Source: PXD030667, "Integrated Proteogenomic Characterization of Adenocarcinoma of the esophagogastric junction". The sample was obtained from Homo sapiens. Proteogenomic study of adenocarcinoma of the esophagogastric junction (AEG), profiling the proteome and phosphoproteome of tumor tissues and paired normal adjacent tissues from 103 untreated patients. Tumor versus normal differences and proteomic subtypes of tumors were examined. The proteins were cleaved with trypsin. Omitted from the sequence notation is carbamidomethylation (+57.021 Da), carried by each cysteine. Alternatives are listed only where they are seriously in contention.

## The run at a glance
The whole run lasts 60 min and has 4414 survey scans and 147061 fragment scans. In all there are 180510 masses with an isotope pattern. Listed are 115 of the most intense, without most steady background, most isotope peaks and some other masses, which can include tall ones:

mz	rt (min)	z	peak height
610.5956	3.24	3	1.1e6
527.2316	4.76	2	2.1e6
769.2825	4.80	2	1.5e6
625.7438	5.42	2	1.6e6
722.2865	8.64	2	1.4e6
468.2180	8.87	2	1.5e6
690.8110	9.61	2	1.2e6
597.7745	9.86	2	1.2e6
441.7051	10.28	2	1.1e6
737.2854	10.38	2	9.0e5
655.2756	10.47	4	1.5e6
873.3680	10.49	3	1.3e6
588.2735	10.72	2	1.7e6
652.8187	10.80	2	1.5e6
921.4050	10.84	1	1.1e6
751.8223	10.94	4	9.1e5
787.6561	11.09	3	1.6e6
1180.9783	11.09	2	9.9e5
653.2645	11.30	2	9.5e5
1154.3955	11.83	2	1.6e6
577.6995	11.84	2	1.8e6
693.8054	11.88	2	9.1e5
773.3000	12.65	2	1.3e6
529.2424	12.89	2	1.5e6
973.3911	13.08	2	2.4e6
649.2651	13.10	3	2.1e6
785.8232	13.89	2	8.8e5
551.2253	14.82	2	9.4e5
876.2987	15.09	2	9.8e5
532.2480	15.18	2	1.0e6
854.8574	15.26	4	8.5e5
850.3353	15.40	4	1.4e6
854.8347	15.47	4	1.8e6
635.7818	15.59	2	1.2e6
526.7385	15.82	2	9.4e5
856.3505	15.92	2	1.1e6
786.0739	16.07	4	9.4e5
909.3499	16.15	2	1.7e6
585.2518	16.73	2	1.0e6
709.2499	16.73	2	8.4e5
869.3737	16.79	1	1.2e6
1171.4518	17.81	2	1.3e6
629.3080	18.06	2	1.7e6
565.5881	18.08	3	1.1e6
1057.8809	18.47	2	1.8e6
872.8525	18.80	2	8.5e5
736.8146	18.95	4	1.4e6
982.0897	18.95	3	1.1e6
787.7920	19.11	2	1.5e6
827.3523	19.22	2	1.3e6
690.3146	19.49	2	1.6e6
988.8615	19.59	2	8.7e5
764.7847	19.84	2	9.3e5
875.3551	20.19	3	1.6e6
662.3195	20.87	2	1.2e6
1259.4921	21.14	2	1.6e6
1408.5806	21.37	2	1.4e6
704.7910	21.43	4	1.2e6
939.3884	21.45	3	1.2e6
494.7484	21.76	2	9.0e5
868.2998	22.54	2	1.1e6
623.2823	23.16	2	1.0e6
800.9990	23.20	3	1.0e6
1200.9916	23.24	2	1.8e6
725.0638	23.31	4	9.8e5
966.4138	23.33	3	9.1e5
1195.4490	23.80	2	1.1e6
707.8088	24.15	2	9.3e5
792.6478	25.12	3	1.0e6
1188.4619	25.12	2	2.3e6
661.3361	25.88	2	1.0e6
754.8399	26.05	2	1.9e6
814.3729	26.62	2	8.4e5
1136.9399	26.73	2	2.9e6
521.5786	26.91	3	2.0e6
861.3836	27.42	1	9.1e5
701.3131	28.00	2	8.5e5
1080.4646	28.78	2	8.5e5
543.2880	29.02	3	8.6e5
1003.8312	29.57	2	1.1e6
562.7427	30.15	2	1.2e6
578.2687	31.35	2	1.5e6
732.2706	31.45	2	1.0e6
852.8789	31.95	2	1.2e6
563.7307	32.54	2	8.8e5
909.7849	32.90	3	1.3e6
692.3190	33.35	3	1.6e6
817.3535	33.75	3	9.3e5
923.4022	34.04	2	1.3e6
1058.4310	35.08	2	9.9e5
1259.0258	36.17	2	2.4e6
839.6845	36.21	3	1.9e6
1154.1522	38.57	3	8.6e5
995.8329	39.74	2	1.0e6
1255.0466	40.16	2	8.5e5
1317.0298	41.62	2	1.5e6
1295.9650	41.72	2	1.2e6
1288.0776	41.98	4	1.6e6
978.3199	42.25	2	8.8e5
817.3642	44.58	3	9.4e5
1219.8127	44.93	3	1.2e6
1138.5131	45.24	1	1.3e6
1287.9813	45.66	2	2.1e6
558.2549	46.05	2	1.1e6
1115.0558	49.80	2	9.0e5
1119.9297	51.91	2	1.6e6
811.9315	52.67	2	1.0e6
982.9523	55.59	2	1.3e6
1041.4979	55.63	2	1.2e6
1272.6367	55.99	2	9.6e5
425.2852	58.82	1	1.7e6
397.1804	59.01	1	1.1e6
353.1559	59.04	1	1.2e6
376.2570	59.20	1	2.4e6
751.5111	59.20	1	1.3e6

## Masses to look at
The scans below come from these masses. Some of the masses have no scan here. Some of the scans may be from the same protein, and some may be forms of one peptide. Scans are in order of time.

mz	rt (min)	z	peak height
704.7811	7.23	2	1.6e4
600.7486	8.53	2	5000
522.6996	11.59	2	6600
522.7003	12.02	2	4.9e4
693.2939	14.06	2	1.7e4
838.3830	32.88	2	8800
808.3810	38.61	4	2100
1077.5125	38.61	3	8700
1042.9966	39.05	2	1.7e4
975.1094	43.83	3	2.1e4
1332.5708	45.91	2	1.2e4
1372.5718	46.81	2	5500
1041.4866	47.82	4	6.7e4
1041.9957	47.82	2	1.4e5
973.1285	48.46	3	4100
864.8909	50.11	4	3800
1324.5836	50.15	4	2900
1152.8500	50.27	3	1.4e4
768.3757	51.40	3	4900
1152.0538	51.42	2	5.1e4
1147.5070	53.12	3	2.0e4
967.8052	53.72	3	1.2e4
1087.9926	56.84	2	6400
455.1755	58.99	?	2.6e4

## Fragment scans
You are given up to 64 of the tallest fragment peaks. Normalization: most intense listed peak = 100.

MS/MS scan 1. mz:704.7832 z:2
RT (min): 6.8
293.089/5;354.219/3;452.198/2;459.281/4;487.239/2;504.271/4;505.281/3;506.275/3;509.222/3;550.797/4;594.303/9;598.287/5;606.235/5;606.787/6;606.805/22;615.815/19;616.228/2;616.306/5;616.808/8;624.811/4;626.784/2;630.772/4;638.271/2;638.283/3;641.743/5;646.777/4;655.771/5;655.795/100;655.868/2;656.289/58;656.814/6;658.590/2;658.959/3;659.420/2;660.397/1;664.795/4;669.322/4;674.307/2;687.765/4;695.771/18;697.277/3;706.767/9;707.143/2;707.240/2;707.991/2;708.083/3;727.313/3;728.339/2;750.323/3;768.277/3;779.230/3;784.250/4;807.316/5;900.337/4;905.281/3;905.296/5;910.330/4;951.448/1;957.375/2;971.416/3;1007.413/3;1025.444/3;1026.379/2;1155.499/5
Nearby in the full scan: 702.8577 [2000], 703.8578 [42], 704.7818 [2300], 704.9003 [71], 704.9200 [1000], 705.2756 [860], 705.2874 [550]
Interpretation: KRS[Phospho]GNS[Phospho]DSIER, 98%
Peak assignments:
| m/z | ion |
|---|---|
| 504.27 | y(4) |
| 900.34 | y(7) |
| 957.38 | y(8) |
| 452.20 | b(3) |
| 509.22 | b(4) |
| 905.30 | b(7) |
| 487.24 | y(4)-NH3 |
| 768.28 | y(6)-H2O |
| 1026.38 | y(9)-H3PO4 |
| 354.22 | b(3)-H3PO4 |
| 606.24 | b(5)-NH3 |
| 807.32 | b(7)-H3PO4 |
| 1007.41 | b(9)-H3PO4 |
| 655.80 | precursor-H3PO4²⁺ |
| 695.77 | precursor-H2O²⁺ |

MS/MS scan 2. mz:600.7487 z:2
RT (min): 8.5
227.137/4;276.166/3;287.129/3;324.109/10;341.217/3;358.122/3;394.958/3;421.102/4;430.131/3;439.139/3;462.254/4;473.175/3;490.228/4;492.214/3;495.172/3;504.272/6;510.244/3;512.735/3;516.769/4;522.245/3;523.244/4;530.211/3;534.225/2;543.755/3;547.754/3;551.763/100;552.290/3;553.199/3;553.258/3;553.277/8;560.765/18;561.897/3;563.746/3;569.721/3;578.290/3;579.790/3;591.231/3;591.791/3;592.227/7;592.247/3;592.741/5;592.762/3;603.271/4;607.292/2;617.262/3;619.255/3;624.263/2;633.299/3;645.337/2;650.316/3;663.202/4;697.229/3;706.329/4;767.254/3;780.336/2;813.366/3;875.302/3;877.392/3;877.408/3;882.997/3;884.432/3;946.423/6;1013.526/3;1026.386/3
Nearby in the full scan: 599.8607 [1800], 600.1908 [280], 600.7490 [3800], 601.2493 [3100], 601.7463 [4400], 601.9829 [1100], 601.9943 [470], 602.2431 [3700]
Interpretation: RS[Phospho]GNSDSIER, 95%
Peak assignments:
| m/z | ion |
|---|---|
| 504.27 | y(4) |
| 706.33 | y(6) |
| 877.41 | y(8) |
| 324.11 | b(2) |
| 495.17 | b(4) |
| 697.23 | b(6) |
| 1026.39 | b(9) |
| 287.13 | y(2)-NH3 |
| 946.42 | y(9)-H3PO4 |
| 551.76 | precursor-H3PO4²⁺ |
| 592.25 | precursor-NH3²⁺ |

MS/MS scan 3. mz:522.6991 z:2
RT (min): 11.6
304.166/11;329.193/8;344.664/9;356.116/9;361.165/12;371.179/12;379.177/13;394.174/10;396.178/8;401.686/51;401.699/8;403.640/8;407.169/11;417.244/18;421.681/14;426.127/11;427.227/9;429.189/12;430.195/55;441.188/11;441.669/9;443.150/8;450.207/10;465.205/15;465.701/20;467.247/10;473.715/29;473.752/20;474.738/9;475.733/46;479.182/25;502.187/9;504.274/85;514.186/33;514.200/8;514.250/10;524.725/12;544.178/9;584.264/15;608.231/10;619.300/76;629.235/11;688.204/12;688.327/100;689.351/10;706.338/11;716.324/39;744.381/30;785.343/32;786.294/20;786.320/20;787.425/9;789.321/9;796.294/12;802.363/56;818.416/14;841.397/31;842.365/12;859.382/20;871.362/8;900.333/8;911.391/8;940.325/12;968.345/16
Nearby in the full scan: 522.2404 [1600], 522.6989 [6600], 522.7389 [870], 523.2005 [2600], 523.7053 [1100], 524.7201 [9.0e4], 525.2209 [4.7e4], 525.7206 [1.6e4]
Interpretation: SGNS[Phospho]DSIER, 99%
Peak assignments:
| m/z | ion |
|---|---|
| 304.17 | y(2) |
| 417.24 | y(3) |
| 504.27 | y(4) |
| 619.30 | y(5) |
| 786.29 | y(6) |
| 900.33 | y(7) |
| 479.18 | y(8)²⁺ |
| 688.33 | y(6)-H3PO4 |
| 344.66 | y(6)-H3PO4²⁺ |
| 802.36 | y(7)-H3PO4 |
| 401.69 | y(7)-H3PO4²⁺ |
| 441.67 | y(7)-H2O²⁺ |
| 859.38 | y(8)-H3PO4 |
| 940.33 | y(8)-NH3 |
| 430.20 | y(8)-H3PO4²⁺ |
| 443.15 | b(5)-H3PO4 |
| 473.72 | precursor-H3PO4²⁺ |
| 514.19 | precursor-NH3²⁺ |

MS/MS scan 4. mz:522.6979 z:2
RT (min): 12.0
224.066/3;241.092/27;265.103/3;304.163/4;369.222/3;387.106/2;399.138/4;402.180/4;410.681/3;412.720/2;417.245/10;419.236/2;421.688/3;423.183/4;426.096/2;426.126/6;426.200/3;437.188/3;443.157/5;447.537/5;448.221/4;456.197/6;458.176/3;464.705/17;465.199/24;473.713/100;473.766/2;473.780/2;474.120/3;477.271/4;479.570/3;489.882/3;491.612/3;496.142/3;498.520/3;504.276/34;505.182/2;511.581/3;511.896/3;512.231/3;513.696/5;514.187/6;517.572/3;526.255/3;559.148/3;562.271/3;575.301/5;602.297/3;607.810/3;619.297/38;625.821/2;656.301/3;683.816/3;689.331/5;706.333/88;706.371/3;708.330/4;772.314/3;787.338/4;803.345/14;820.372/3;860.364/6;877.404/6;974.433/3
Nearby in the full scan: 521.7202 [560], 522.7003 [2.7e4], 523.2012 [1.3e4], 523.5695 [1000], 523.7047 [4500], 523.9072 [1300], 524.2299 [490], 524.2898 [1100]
The same precursor as scan 3 and at about the same time. A modification may sit on another residue here, which would move the fragments between the two sites. Recurring here: scan 3's y(2), y(3), y(4) and y(5).
Interpretation: S[Phospho]GNSDSIER, 99%
Peak assignments:
| m/z | ion |
|---|---|
| 304.16 | y(2) |
| 417.25 | y(3) |
| 504.28 | y(4) |
| 619.30 | y(5) |
| 706.33 | y(6) |
| 820.37 | y(7) |
| 877.40 | y(8) |
| 426.10 | b(4) |
| 803.35 | y(7)-NH3 |
| 402.18 | y(7)-NH3²⁺ |
| 860.36 | y(8)-NH3 |
| 241.09 | b(3)-H3PO4 |
| 443.16 | b(5)-H3PO4 |
| 772.31 | b(8)-H3PO4 |
| 473.71 | precursor-H3PO4²⁺ |
| 513.70 | precursor-H2O²⁺ |
| 514.19 | precursor-NH3²⁺ |

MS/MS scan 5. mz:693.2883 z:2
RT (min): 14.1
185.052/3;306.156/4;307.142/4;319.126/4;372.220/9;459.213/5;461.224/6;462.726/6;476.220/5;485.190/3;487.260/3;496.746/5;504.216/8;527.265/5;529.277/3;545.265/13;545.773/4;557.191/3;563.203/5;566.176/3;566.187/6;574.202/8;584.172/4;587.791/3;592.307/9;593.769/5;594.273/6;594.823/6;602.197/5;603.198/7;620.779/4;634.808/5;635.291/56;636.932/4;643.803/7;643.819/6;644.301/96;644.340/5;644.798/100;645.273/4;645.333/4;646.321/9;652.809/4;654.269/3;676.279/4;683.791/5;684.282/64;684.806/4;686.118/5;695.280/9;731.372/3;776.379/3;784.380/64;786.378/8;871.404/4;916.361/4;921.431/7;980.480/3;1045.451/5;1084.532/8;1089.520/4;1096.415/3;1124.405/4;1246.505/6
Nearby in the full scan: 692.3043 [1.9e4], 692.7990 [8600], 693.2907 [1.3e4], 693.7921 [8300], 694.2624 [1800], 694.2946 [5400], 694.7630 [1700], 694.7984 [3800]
Interpretation: ES[Phospho]PAHPEADGAPK, 99%
Peak assignments:
| m/z | ion |
|---|---|
| 372.22 | y(4) |
| 487.26 | y(5) |
| 784.38 | y(8) |
| 921.43 | y(9) |
| 461.22 | y(9)²⁺ |
| 496.75 | y(10)²⁺ |
| 1089.52 | y(11) |
| 545.27 | y(11)²⁺ |
| 602.20 | b(5) |
| 504.22 | b(5)-H3PO4 |
| 584.17 | b(5)-H2O |
| 916.36 | b(9)-H3PO4 |
| 1124.41 | b(11)-H2O |
| 574.20 | a(5) |
| 644.30 | precursor-H3PO4²⁺ |
| 684.28 | precursor-H2O²⁺ |
| 306.16 | internal-PAH |
| 644.80 | precursor-H3PO4²⁺ iso1 |

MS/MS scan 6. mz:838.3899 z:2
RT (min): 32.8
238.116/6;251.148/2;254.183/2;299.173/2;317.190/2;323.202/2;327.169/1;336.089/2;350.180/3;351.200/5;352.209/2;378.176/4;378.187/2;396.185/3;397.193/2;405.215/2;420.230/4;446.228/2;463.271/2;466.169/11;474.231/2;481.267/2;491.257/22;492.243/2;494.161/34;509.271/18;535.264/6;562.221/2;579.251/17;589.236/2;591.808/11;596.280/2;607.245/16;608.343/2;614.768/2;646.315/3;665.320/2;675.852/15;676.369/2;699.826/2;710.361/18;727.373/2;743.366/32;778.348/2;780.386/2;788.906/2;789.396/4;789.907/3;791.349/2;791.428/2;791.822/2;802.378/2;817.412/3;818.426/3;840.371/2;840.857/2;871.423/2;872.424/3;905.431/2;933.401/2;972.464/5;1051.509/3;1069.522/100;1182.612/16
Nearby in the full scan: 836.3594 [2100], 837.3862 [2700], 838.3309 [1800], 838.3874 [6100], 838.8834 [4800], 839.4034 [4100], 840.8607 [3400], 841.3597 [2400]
Interpretation: ASS[Phospho]PALPTQPAEEAAR, 95%
Peak assignments:
| m/z | ion |
|---|---|
| 317.19 | y(3) |
| 446.23 | y(4) |
| 646.32 | y(6) |
| 743.37 | y(7) |
| 871.42 | y(8) |
| 972.46 | y(9) |
| 1069.52 | y(10) |
| 535.26 | y(10)²⁺ |
| 1182.61 | y(11) |
| 591.81 | y(11)²⁺ |
| 675.85 | y(13)²⁺ |
| 494.16 | b(5) |
| 607.25 | b(6) |
| 933.40 | b(9) |
| 1051.51 | y(10)-H2O |
| 710.36 | y(14)-H3PO4²⁺ |
| 396.19 | b(5)-H3PO4 |
| 509.27 | b(6)-H3PO4 |
| 589.24 | b(6)-H2O |
| 466.17 | a(5) |
| 579.25 | a(6) |
| 789.40 | precursor-H3PO4²⁺ |

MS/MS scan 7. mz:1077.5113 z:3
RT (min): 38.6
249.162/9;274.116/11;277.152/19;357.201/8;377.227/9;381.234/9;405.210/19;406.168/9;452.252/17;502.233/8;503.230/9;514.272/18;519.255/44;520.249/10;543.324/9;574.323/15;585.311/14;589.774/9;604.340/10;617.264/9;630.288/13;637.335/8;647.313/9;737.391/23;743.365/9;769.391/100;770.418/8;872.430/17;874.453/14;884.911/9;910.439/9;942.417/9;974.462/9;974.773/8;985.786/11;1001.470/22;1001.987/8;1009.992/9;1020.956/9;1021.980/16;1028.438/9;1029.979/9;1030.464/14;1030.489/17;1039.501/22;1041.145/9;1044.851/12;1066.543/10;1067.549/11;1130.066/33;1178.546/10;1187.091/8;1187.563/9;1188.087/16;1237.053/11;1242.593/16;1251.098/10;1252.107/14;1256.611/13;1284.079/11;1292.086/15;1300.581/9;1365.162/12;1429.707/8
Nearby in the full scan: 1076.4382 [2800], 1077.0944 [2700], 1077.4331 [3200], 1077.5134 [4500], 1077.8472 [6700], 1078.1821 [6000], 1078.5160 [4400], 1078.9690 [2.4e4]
Interpretation: IYQNIQDGS[Phospho]LDLNAAESGVQHKPSAPQGGR, 85%; other, 15%
Peak assignments:
| m/z | ion |
|---|---|
| 514.27 | y(5) |
| 585.31 | y(6) |
| 769.39 | y(8) |
| 1009.99 | y(20)²⁺ |
| 1066.54 | y(21)²⁺ |
| 1178.55 | y(23)²⁺ |
| 277.15 | b(2) |
| 405.21 | b(3) |
| 519.26 | b(4) |
| 1187.09 | y(24)-H3PO4²⁺ |
| 1251.10 | y(25)-H3PO4²⁺ |
| 502.23 | b(4)-NH3 |
| 743.37 | b(6)-NH3 |
| 1001.47 | b(9)-H3PO4 |
| 249.16 | a(2) |
| 1044.85 | precursor-H3PO4³⁺ |
| 406.17 | internal-YQN |

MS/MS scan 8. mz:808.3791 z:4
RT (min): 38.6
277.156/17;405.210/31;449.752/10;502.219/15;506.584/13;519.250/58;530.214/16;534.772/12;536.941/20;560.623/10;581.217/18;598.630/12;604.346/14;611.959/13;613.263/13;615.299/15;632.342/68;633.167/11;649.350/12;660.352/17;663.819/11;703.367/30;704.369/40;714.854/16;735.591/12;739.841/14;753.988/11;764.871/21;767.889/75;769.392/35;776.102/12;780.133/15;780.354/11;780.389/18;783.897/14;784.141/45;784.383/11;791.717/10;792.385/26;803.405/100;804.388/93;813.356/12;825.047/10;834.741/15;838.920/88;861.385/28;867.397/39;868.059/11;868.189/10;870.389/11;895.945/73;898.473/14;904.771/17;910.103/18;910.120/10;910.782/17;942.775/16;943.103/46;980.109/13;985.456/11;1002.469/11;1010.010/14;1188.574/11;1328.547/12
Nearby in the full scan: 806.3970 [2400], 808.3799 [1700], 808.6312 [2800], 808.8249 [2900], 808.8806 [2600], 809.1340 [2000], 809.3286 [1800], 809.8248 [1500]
Same neutral mass as scan 7, in a different charge state and at about the same time. Recurring here: that scan's b(2), b(3), b(4), y(8) and y(20)²⁺.
Interpretation: IYQNIQDGS[Phospho]LDLNAAESGVQHKPSAPQGGR, 90%
Peak assignments:
| m/z | ion |
|---|---|
| 769.39 | y(8) |
| 703.37 | y(14)²⁺ |
| 767.89 | y(15)²⁺ |
| 803.41 | y(16)²⁺ |
| 838.92 | y(17)²⁺ |
| 895.95 | y(18)²⁺ |
| 1010.01 | y(20)²⁺ |
| 904.77 | y(26)³⁺ |
| 942.78 | y(27)³⁺ |
| 985.46 | y(28)³⁺ |
| 277.16 | b(2) |
| 405.21 | b(3) |
| 519.25 | b(4) |
| 632.34 | b(5) |
| 604.35 | a(5) |
| 783.90 | precursor-H3PO4⁴⁺ |
| 784.14 | precursor-H3PO4⁴⁺ iso1 |
| 943.10 | y(27)³⁺ iso1 |

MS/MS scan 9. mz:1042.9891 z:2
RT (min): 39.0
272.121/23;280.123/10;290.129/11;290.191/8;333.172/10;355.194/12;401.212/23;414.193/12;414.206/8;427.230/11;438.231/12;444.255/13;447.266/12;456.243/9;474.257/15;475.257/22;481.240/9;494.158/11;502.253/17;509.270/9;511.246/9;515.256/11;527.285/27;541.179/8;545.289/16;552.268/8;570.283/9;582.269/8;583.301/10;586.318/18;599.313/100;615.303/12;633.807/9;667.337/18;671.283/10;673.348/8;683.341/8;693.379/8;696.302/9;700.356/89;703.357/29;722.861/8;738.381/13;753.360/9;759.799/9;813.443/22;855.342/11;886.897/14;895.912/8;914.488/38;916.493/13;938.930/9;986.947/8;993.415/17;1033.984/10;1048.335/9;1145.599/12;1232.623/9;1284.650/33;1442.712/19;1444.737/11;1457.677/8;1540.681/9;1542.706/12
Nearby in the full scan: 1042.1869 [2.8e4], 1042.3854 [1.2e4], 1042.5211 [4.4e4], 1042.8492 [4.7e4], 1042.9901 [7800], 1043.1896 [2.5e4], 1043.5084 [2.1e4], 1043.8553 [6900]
Interpretation: TTSLAASAAS[Phospho]TETLTPTPER, 75%; TTSLAASAAST[Phospho]ETLTPTPER, 15%
Peak assignments, assuming the first:
| m/z | ion |
|---|---|
| 401.21 | y(3) |
| 502.25 | y(4) |
| 599.31 | y(5) |
| 700.36 | y(6) |
| 813.44 | y(7) |
| 914.49 | y(8) |
| 1540.68 | y(14) |
| 290.13 | b(3) |
| 474.26 | b(5) |
| 545.29 | b(6) |
| 703.36 | b(8) |
| 1284.65 | y(12)-H3PO4 |
| 1442.71 | y(14)-H3PO4 |
| 272.12 | b(3)-H2O |
| 456.24 | b(5)-H2O |
| 527.29 | b(6)-H2O |
| 1033.98 | precursor-H2O²⁺ |

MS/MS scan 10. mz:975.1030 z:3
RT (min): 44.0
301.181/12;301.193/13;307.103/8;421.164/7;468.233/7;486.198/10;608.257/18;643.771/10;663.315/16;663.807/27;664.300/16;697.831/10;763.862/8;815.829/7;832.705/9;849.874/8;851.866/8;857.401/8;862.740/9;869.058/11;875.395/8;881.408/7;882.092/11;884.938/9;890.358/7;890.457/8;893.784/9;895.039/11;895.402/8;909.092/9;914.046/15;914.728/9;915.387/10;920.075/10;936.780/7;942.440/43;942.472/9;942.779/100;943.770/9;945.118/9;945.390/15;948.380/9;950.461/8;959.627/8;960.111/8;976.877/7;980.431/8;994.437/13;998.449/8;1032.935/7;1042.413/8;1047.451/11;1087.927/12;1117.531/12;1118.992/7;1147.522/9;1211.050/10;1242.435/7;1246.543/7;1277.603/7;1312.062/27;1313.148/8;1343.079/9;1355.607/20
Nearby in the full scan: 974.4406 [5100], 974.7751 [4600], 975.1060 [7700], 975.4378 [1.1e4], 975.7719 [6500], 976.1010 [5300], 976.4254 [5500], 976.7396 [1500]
Interpretation: AIGYEECIERPLS[Phospho]PHMEQSSLDPGK, 35%; AIGYEECIERPLSPHMEQS[Phospho]SLDPGK, 20%; AIGYEECIERPLSPHMEQSS[Phospho]LDPGK, 15%; other, 30%
Peak assignments, assuming the first:
| m/z | ion |
|---|---|
| 663.32 | y(12)²⁺ |
| 851.87 | y(15)²⁺ |
| 994.44 | y(17)²⁺ |
| 1312.06 | b(22)²⁺ |
| 697.83 | y(13)-H3PO4²⁺ |
| 1211.05 | y(21)-H3PO4²⁺ |
| 1047.45 | b(9)-H2O |
| 942.44 | precursor-H3PO4³⁺ |
| 942.78 | precursor-H3PO4³⁺ iso1 |

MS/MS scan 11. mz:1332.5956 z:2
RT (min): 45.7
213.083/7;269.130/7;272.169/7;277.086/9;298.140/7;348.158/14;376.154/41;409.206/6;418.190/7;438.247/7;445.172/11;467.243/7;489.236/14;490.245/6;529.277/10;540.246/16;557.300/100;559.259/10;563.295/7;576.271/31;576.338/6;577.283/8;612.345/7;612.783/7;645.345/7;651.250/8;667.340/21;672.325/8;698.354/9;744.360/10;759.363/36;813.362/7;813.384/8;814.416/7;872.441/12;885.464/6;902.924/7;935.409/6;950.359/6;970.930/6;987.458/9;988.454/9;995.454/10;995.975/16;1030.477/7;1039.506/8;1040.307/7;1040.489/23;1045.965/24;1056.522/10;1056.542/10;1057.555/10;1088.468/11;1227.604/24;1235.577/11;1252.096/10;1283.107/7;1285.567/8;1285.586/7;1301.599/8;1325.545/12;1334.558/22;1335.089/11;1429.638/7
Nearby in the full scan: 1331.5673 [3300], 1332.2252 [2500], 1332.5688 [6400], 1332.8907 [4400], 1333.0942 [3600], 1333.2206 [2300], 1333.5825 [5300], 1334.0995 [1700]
Interpretation: M[Oxidation]EVLSPAS[Phospho]PGGLSDGNPSLSDPSTPR, 90%; M[Oxidation]EVLSPASPGGLS[Phospho]DGNPSLSDPSTPR, 10%
Peak assignments, assuming the first:
| m/z | ion |
|---|---|
| 272.17 | y(2) |
| 557.30 | y(5) |
| 672.33 | y(6) |
| 759.36 | y(7) |
| 872.44 | y(8) |
| 1056.54 | y(10) |
| 1227.60 | y(12) |
| 1429.64 | y(14) |
| 1088.47 | y(22)²⁺ |
| 277.09 | b(2) |
| 376.15 | b(3) |
| 489.24 | b(4) |
| 576.27 | b(5) |
| 744.36 | b(7) |
| 1039.51 | y(10)-NH3 |
| 995.98 | y(21)-H3PO4²⁺ |
| 813.38 | b(8)-H3PO4 |
| 348.16 | a(3) |

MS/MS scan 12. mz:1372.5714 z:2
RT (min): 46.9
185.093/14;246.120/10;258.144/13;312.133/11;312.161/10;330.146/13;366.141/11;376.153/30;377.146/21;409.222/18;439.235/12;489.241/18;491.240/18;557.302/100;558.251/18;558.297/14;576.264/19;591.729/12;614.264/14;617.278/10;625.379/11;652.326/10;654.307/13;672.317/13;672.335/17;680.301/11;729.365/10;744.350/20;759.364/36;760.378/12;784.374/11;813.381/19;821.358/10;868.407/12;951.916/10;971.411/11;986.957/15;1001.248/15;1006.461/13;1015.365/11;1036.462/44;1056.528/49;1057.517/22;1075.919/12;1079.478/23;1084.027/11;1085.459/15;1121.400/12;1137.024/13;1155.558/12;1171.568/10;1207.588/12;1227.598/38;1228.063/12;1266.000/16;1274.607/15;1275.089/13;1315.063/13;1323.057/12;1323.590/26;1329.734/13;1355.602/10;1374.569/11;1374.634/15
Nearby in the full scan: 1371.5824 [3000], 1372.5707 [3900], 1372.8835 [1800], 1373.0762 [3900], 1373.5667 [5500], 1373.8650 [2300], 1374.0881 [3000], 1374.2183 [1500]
Compared with scan 11, this peptide measures about 79.95 Da heavier. Shared peaks include scan 11's b(4), b(5), b(7), y(5), y(6), y(7), y(10) and y(12).
Interpretation: M[Oxidation]EVLSPAS[Phospho]PGGLS[Phospho]DGNPSLSDPSTPR, 90%
Peak assignments:
| m/z | ion |
|---|---|
| 557.30 | y(5) |
| 672.34 | y(6) |
| 759.36 | y(7) |
| 1056.53 | y(10) |
| 1227.60 | y(12) |
| 376.15 | b(3) |
| 489.24 | b(4) |
| 576.26 | b(5) |
| 744.35 | b(7) |
| 868.41 | y(18)-H3PO4²⁺ |
| 951.92 | y(19)-H3PO4²⁺ |
| 1079.48 | y(22)-H3PO4²⁺ |
| 558.25 | b(5)-H2O |
| 813.38 | b(8)-H3PO4 |
| 1323.59 | precursor-H3PO4²⁺ |

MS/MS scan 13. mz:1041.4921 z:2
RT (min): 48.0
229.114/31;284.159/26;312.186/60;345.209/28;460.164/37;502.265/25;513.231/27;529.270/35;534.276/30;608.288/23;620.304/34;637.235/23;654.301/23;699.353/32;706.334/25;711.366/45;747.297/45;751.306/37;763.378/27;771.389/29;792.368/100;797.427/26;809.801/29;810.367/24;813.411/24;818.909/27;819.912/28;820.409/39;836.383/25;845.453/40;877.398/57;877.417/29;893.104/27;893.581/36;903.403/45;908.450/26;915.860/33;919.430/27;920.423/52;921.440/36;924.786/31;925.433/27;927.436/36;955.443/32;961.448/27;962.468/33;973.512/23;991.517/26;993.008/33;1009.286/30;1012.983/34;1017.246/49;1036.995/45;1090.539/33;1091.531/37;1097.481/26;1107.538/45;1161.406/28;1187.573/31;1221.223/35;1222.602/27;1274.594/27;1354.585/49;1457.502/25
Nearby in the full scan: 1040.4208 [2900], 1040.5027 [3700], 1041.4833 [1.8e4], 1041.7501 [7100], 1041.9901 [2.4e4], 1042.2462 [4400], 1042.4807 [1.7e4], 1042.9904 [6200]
Interpretation: EVTPLTSS[Phospho]PGIQPSCGMIK, 50%; EVT[Phospho]PLTSSPGIQPSCGMIK, 15%; EVTPLT[Phospho]SSPGIQPSCGMIK, 10%; EVTPLTS[Phospho]SPGIQPSCGMIK, 10%
Peak assignments, assuming the first:
| m/z | ion |
|---|---|
| 608.29 | y(5) |
| 792.37 | y(7) |
| 920.42 | y(8) |
| 1090.54 | y(10) |
| 1187.57 | y(11) |
| 1354.59 | y(12) |
| 927.44 | y(17)²⁺ |
| 229.11 | b(2) |
| 903.40 | y(8)-NH3 |

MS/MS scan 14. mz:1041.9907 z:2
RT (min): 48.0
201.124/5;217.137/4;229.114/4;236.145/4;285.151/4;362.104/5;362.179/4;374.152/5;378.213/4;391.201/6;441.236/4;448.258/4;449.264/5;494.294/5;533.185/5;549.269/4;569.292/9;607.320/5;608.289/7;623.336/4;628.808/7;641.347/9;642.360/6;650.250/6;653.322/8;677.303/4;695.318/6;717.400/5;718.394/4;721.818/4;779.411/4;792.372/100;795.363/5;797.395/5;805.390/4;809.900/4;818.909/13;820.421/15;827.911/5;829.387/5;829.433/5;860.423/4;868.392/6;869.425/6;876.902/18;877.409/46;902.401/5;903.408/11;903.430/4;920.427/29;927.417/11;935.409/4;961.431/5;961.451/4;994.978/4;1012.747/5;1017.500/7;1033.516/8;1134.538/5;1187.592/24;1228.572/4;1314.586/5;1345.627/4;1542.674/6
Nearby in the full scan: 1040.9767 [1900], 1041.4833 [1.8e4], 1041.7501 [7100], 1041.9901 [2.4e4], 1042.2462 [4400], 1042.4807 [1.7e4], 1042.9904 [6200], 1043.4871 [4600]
Interpretation: EVTPLTSS[Phospho]PGIQPSCGMIK via the M+1 peak, 95%
Peak assignments:
| m/z | ion |
|---|---|
| 448.26 | y(4) |
| 608.29 | y(5) |
| 695.32 | y(6) |
| 792.37 | y(7) |
| 920.43 | y(8) |
| 1033.52 | y(9) |
| 1187.59 | y(11) |
| 1542.67 | y(14) |
| 876.90 | y(16)²⁺ |
| 927.42 | y(17)²⁺ |
| 229.11 | b(2) |
| 641.35 | b(6) |
| 677.30 | y(6)-H2O |
| 903.41 | y(8)-NH3 |
| 628.81 | y(12)-H3PO4²⁺ |
| 827.91 | y(16)-H3PO4²⁺ |
| 868.39 | y(16)-NH3²⁺ |
| 623.34 | b(6)-H2O |
| 797.40 | b(8)-H3PO4 |
| 201.12 | a(2) |
| 533.19 | internal-PSCGM |
| 877.41 | y(16)²⁺ iso1 |

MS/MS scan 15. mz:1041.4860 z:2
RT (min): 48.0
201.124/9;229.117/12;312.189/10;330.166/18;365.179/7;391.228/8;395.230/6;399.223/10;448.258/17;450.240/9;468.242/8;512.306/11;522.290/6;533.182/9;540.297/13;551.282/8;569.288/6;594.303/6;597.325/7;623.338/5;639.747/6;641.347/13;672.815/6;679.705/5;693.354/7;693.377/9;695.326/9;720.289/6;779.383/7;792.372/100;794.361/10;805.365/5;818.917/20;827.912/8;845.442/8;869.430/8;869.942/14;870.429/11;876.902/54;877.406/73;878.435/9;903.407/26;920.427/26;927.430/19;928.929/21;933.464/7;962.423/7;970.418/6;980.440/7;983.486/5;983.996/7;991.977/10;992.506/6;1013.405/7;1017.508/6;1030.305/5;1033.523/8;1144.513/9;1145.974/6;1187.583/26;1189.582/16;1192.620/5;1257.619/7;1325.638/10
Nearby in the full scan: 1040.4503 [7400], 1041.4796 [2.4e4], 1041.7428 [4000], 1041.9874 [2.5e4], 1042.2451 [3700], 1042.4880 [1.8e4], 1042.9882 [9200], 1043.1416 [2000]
Interpretation: EVTPLTSS[Phospho]PGIQPSCGMIK, 70%; EVTPLTS[Phospho]SPGIQPSCGMIK, 25%
Peak assignments, assuming the first:
| m/z | ion |
|---|---|
| 448.26 | y(4) |
| 695.33 | y(6) |
| 792.37 | y(7) |
| 920.43 | y(8) |
| 1033.52 | y(9) |
| 1187.58 | y(11) |
| 594.30 | y(11)²⁺ |
| 876.90 | y(16)²⁺ |
| 927.43 | y(17)²⁺ |
| 229.12 | b(2) |
| 330.17 | b(3) |
| 540.30 | b(5) |
| 641.35 | b(6) |
| 903.41 | y(8)-NH3 |
| 779.38 | y(15)-H3PO4²⁺ |
| 827.91 | y(16)-H3PO4²⁺ |
| 878.44 | y(17)-H3PO4²⁺ |
| 522.29 | b(5)-H2O |
| 623.34 | b(6)-H2O |
| 1144.51 | b(11)-H2O |
| 1192.62 | b(12)-H3PO4 |
| 201.12 | a(2) |
| 512.31 | a(5) |
| 992.51 | precursor-H3PO4²⁺ |
| 312.19 | internal-TPL |
| 399.22 | internal-PLTS |
| 533.18 | internal-PSCGM |
| 877.41 | y(16)²⁺ iso1 |

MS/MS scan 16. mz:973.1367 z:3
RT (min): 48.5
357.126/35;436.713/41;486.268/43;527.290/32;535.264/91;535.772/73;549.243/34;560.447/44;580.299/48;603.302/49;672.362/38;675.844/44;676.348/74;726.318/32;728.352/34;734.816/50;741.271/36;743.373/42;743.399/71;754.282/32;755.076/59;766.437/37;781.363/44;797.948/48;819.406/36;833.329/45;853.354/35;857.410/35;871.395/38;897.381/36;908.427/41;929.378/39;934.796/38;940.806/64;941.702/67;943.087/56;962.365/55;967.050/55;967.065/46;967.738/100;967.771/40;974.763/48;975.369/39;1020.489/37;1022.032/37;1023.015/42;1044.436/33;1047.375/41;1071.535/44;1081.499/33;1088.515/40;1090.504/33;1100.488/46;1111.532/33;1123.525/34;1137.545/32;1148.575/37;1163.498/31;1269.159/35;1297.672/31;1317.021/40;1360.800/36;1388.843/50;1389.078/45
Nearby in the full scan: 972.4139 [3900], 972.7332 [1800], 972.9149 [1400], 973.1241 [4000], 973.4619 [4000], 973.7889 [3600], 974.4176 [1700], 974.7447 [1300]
Interpretation: TAPTSTIAPGVVM[Oxidation]ASS[Phospho]PALPTQPAEEAAR, 35%; TAPTSTIAPGVVM[Oxidation]AS[Phospho]SPALPTQPAEEAAR, 20%; other, 45%
Peak assignments, assuming the first:
| m/z | ion |
|---|---|
| 743.37 | y(7) |
| 535.26 | y(10)²⁺ |
| 675.84 | y(13)²⁺ |
| 1123.53 | y(22)²⁺ |
| 672.36 | b(7) |
| 743.40 | b(8) |

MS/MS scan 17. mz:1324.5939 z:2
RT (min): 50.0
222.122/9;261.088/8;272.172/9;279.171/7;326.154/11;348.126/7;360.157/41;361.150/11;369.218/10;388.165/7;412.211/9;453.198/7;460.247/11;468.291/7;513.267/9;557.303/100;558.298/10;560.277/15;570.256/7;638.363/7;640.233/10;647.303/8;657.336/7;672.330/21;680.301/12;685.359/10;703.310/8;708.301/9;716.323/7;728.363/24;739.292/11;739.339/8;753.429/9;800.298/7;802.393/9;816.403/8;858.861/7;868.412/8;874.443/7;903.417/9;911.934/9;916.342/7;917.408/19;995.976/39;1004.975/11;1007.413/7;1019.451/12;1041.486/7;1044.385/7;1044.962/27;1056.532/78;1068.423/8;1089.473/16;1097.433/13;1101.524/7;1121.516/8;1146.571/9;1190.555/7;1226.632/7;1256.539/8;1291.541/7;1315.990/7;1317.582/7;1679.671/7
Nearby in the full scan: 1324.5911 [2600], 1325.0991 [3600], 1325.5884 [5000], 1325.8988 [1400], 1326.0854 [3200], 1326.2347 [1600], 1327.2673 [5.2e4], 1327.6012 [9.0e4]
Relative to scan 11, this peptide measures about 16.00 Da lighter. Recurring here: scan 11's y(2), y(5), y(6) and y(10). Shifted by that mass: that scan's b(2) to 261.09, b(3) to 360.16, b(5) to 560.28, b(7) to 728.36.
Interpretation: MEVLSPASPGGLS[Phospho]DGNPSLSDPSTPR, 85%; other, 15%
Peak assignments:
| m/z | ion |
|---|---|
| 272.17 | y(2) |
| 460.25 | y(4) |
| 557.30 | y(5) |
| 672.33 | y(6) |
| 1056.53 | y(10) |
| 917.41 | y(18)²⁺ |
| 1044.96 | y(21)²⁺ |
| 261.09 | b(2) |
| 360.16 | b(3) |
| 560.28 | b(5) |
| 657.34 | b(6) |
| 728.36 | b(7) |
| 868.41 | y(18)-H3PO4²⁺ |
| 911.93 | y(19)-H3PO4²⁺ |
| 995.98 | y(21)-H3PO4²⁺ |

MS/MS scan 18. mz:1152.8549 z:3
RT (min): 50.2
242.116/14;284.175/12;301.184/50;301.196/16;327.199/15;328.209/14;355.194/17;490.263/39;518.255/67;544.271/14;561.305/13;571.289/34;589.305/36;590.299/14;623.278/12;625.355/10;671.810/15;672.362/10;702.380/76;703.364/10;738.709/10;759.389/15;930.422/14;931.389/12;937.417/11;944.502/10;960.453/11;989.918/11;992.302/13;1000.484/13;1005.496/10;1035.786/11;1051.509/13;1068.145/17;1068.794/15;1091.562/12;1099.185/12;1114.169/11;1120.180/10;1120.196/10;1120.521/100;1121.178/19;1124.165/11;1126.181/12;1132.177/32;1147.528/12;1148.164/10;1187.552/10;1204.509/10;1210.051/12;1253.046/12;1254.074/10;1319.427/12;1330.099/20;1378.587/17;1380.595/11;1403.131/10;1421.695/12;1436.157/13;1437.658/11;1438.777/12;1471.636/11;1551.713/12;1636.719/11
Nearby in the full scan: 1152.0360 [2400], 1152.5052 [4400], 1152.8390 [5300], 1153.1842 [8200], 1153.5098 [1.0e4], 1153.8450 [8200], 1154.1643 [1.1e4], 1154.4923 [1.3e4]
Interpretation: SPGLYAIGYEECIERPLS[Phospho]PHM[Oxidation]EQSSLDPGK, 85%; other, 15%
Peak assignments:
| m/z | ion |
|---|---|
| 301.18 | y(3) |
| 703.36 | y(7) |
| 960.45 | y(9) |
| 1551.71 | y(26)²⁺ |
| 1636.72 | y(28)²⁺ |
| 242.12 | b(3) |
| 355.19 | b(4) |
| 518.26 | b(5) |
| 589.31 | b(6) |
| 702.38 | b(7) |
| 759.39 | b(8) |
| 1051.51 | b(10) |
| 571.29 | b(6)-H2O |
| 327.20 | a(4) |
| 490.26 | a(5) |
| 1120.20 | precursor-H3PO4³⁺ |

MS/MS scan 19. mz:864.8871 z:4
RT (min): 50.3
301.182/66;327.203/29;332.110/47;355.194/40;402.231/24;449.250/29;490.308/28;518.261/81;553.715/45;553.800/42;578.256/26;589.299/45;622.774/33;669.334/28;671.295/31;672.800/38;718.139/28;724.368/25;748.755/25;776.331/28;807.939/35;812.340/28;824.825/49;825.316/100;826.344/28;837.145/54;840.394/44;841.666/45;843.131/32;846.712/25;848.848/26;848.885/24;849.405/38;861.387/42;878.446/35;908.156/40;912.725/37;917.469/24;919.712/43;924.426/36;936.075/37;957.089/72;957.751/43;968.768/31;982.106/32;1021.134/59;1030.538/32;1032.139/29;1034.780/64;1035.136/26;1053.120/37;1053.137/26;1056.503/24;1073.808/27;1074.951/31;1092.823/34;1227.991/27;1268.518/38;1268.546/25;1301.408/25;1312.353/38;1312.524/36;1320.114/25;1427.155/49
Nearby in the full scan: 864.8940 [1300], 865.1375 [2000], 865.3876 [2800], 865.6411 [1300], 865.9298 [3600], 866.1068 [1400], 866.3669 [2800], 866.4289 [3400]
Interpretation: SPGLYAIGY[Phospho]EECIERPLSPHM[Oxidation]EQSSLDPGK, 45%; SPGLYAIGYEECIERPLS[Phospho]PHM[Oxidation]EQSSLDPGK, 10%; other, 45%
Peak assignments, assuming the first:
| m/z | ion |
|---|---|
| 301.18 | y(3) |
| 622.77 | y(11)²⁺ |
| 671.30 | y(12)²⁺ |
| 1034.78 | y(26)³⁺ |
| 843.13 | y(29)⁴⁺ |
| 355.19 | b(4) |
| 518.26 | b(5) |
| 589.30 | b(6) |
| 840.39 | precursor-H3PO4⁴⁺ |
| 848.89 | precursor-CH4SO⁴⁺ |

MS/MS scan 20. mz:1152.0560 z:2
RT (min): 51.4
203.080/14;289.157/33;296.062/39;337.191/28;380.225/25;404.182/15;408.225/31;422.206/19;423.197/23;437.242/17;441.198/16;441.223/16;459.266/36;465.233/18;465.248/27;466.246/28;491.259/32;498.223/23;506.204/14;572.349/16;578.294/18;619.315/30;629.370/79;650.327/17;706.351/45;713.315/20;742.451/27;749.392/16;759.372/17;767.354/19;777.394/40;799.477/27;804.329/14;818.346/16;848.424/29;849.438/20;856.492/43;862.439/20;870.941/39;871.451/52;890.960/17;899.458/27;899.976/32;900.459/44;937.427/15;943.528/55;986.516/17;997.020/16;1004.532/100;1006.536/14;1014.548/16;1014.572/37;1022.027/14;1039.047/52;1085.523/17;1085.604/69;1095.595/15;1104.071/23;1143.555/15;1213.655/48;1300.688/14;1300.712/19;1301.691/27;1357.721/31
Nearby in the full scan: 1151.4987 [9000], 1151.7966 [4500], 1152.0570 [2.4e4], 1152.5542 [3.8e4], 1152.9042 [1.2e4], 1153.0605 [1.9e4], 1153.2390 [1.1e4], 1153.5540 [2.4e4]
Interpretation: GAS[Phospho]PLGPGSAAGSGAAASGGLGLGLGGR, 99%
Peak assignments:
| m/z | ion |
|---|---|
| 289.16 | y(3) |
| 459.27 | y(5) |
| 572.35 | y(6) |
| 629.37 | y(7) |
| 742.45 | y(8) |
| 799.48 | y(9) |
| 856.49 | y(10) |
| 943.53 | y(11) |
| 1014.57 | y(12) |
| 1085.60 | y(13) |
| 1213.66 | y(15) |
| 1300.69 | y(16) |
| 1357.72 | y(17) |
| 870.94 | y(22)²⁺ |
| 899.46 | y(23)²⁺ |
| 1004.53 | y(25)²⁺ |
| 296.06 | b(3) |
| 506.20 | b(5) |
| 804.33 | b(9) |
| 862.44 | y(22)-NH3²⁺ |
| 890.96 | y(23)-NH3²⁺ |
| 1039.05 | y(26)-H3PO4²⁺ |
| 408.23 | b(5)-H3PO4 |
| 465.25 | b(6)-H3PO4 |
| 619.32 | b(8)-H3PO4 |
| 706.35 | b(9)-H3PO4 |
| 777.39 | b(10)-H3PO4 |
| 848.42 | b(11)-H3PO4 |
| 1143.56 | precursor-NH3²⁺ |

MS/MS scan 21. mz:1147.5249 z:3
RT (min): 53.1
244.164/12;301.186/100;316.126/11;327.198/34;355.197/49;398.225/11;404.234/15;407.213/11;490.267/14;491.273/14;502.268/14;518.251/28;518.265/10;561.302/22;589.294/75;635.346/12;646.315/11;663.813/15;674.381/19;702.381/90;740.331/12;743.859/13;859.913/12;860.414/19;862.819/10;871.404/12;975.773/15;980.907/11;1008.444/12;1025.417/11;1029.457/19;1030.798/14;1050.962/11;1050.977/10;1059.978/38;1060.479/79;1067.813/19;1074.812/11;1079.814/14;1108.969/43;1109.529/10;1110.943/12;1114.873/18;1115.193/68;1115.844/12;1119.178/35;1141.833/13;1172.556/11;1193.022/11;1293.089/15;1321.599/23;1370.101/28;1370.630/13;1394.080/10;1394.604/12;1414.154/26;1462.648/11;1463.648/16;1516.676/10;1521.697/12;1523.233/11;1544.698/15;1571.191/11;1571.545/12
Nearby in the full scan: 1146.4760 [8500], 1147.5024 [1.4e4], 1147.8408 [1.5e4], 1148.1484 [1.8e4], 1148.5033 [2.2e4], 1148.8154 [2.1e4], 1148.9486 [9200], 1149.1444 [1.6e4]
Interpretation: SPGLYAIGYEECIERPLSPHMEQS[Phospho]SLDPGK, 20%; SPGLYAIGYEECIERPLSPHMEQSS[Phospho]LDPGK, 20%; SPGLYAIGYEECIERPLS[Phospho]PHMEQSSLDPGK, 20%; other, 40%
Peak assignments, assuming the first:
| m/z | ion |
|---|---|
| 301.19 | y(3) |
| 1050.98 | y(18)²⁺ |
| 1370.10 | y(23)²⁺ |
| 355.20 | b(4) |
| 518.27 | b(5) |
| 589.29 | b(6) |
| 702.38 | b(7) |
| 407.21 | y(8)-H3PO4²⁺ |
| 1521.70 | b(27)-H3PO4²⁺ |
| 490.27 | a(5) |
| 561.30 | a(6) |
| 674.38 | a(7) |
| 1114.87 | precursor-H3PO4³⁺ |
| 1141.83 | precursor-NH3³⁺ |
| 502.27 | internal-PGLYA |

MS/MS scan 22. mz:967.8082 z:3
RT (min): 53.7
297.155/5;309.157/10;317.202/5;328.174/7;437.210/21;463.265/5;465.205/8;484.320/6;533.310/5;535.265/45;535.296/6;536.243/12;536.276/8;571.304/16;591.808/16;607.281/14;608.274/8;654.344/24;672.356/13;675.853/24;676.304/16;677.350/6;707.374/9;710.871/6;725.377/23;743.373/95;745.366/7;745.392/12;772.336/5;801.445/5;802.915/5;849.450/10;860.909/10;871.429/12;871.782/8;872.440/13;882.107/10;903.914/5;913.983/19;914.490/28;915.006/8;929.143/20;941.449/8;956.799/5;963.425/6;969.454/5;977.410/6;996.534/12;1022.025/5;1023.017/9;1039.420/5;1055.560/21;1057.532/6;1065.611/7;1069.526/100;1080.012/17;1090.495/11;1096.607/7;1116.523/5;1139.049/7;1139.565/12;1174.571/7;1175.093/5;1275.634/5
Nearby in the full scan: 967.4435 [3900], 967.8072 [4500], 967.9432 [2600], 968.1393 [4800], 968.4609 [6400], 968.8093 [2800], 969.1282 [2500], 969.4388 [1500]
Against scan 6, this peptide measures about 1225.64 Da heavier. Shared peaks include that scan's y(7), y(8), y(10), y(10)²⁺, y(11)²⁺ and y(13)²⁺.
Interpretation: TAPTSTIAPGVVMASS[Phospho]PALPTQPAEEAAR, 65%; TAPTSTIAPGVVMAS[Phospho]SPALPTQPAEEAAR, 25%
Peak assignments, assuming the first:
| m/z | ion |
|---|---|
| 743.37 | y(7) |
| 871.43 | y(8) |
| 1069.53 | y(10) |
| 535.27 | y(10)²⁺ |
| 591.81 | y(11)²⁺ |
| 675.85 | y(13)²⁺ |
| 903.91 | y(17)²⁺ |
| 1080.01 | y(21)²⁺ |
| 672.36 | b(7) |
| 996.53 | b(11) |
| 654.34 | b(7)-H2O |
| 725.38 | b(8)-H2O |
| 297.16 | internal-QPA |
| 571.30 | internal-PTSTIA |
| 872.44 | y(8) iso1 |

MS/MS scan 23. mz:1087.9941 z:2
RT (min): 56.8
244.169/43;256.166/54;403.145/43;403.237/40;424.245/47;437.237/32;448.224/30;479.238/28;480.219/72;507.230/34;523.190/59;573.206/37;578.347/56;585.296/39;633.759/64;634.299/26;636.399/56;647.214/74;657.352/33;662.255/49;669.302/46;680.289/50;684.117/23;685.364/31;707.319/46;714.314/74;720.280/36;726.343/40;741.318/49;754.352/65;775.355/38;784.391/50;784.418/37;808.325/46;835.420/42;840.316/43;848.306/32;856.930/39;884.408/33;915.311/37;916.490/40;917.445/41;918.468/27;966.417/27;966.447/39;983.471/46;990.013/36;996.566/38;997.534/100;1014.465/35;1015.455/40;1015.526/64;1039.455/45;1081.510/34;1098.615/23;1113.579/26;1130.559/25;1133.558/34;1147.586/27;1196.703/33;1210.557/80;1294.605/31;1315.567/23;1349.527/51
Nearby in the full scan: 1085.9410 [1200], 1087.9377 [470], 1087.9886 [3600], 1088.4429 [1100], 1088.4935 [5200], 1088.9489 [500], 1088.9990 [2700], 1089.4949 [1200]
Interpretation: unassigned

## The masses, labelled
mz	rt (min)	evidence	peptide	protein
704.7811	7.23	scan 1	KRS[Phospho]GNS[Phospho]DSIER	APTX
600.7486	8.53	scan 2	RS[Phospho]GNSDSIER	APTX
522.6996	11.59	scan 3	SGNS[Phospho]DSIER	APTX
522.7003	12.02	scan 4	S[Phospho]GNSDSIER	APTX
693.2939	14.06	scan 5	ES[Phospho]PAHPEADGAPK	AKAP17A
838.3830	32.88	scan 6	ASS[Phospho]PALPTQPAEEAAR	CREB1
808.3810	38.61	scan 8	IYQNIQDGS[Phospho]LDLNAAESGVQHKPSAPQGGR	RAB14
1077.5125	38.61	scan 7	IYQNIQDGS[Phospho]LDLNAAESGVQHKPSAPQGGR	RAB14
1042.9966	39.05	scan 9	TTSLAASAAS[Phospho]TETLTPTPER (site uncertain)	PSTPIP1
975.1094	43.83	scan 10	AIGYEECIERPLS[Phospho]PHMEQSSLDPGK (only a guess)	MSANTD2, if the peptide is right
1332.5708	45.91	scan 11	M[Oxidation]EVLSPAS[Phospho]PGGLSDGNPSLSDPSTPR (site uncertain)	MSANTD2
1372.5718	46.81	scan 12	M[Oxidation]EVLSPAS[Phospho]PGGLS[Phospho]DGNPSLSDPSTPR	MSANTD2
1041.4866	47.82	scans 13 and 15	EVTPLTSS[Phospho]PGIQPSCGMIK (site uncertain)	PSTPIP1
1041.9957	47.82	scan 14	EVTPLTSS[Phospho]PGIQPSCGMIK via the M+1 peak	PSTPIP1
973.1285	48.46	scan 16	TAPTSTIAPGVVM[Oxidation]ASS[Phospho]PALPTQPAEEAAR (only a guess)	CREB1, if the peptide is right
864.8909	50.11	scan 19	SPGLYAIGY[Phospho]EECIERPLSPHM[Oxidation]EQSSLDPGK (only a guess)	MSANTD2, if the peptide is right
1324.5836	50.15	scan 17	MEVLSPASPGGLS[Phospho]DGNPSLSDPSTPR	MSANTD2
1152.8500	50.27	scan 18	SPGLYAIGYEECIERPLS[Phospho]PHM[Oxidation]EQSSLDPGK	MSANTD2
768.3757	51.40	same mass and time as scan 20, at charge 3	GAS[Phospho]PLGPGSAAGSGAAASGGLGLGLGGR	MSANTD2
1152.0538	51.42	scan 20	GAS[Phospho]PLGPGSAAGSGAAASGGLGLGLGGR	MSANTD2
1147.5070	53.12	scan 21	SPGLYAIGYEECIERPLSPHMEQS[Phospho]SLDPGK (only a guess)	MSANTD2, if the peptide is right
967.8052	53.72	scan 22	TAPTSTIAPGVVMASS[Phospho]PALPTQPAEEAAR (site uncertain)	CREB1
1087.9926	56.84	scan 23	unassigned	-
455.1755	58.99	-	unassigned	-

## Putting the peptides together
- Scans 1, 2, 3 and 4: 3 peptides of Aprataxin (APTX, Q7Z2E3). These scans cover residues 130-140 of its 356 residues.
- Scans 6 and 22: 2 peptides of Cyclic AMP-responsive element-binding protein 1 (CREB1, P16220). These scans cover residues 242-270 of its 327 residues. Scan 16 may belong here too.
- Scans 9, 13, 14 and 15: 2 peptides of Proline-serine-threonine phosphatase-interacting protein 1 (PSTPIP1, O43586). These scans cover residues 291-309 and 321-340 of its 416 residues.
- Scans 11, 12, 17, 18 and 20: 3 peptides of Myb/SANT-like DNA-binding domain-containing protein 2 (MSANTD2, Q6P1R3). These scans cover residues 20-73 and 419-448 of its 559 residues. Scans 10, 19 and 21 may belong here too.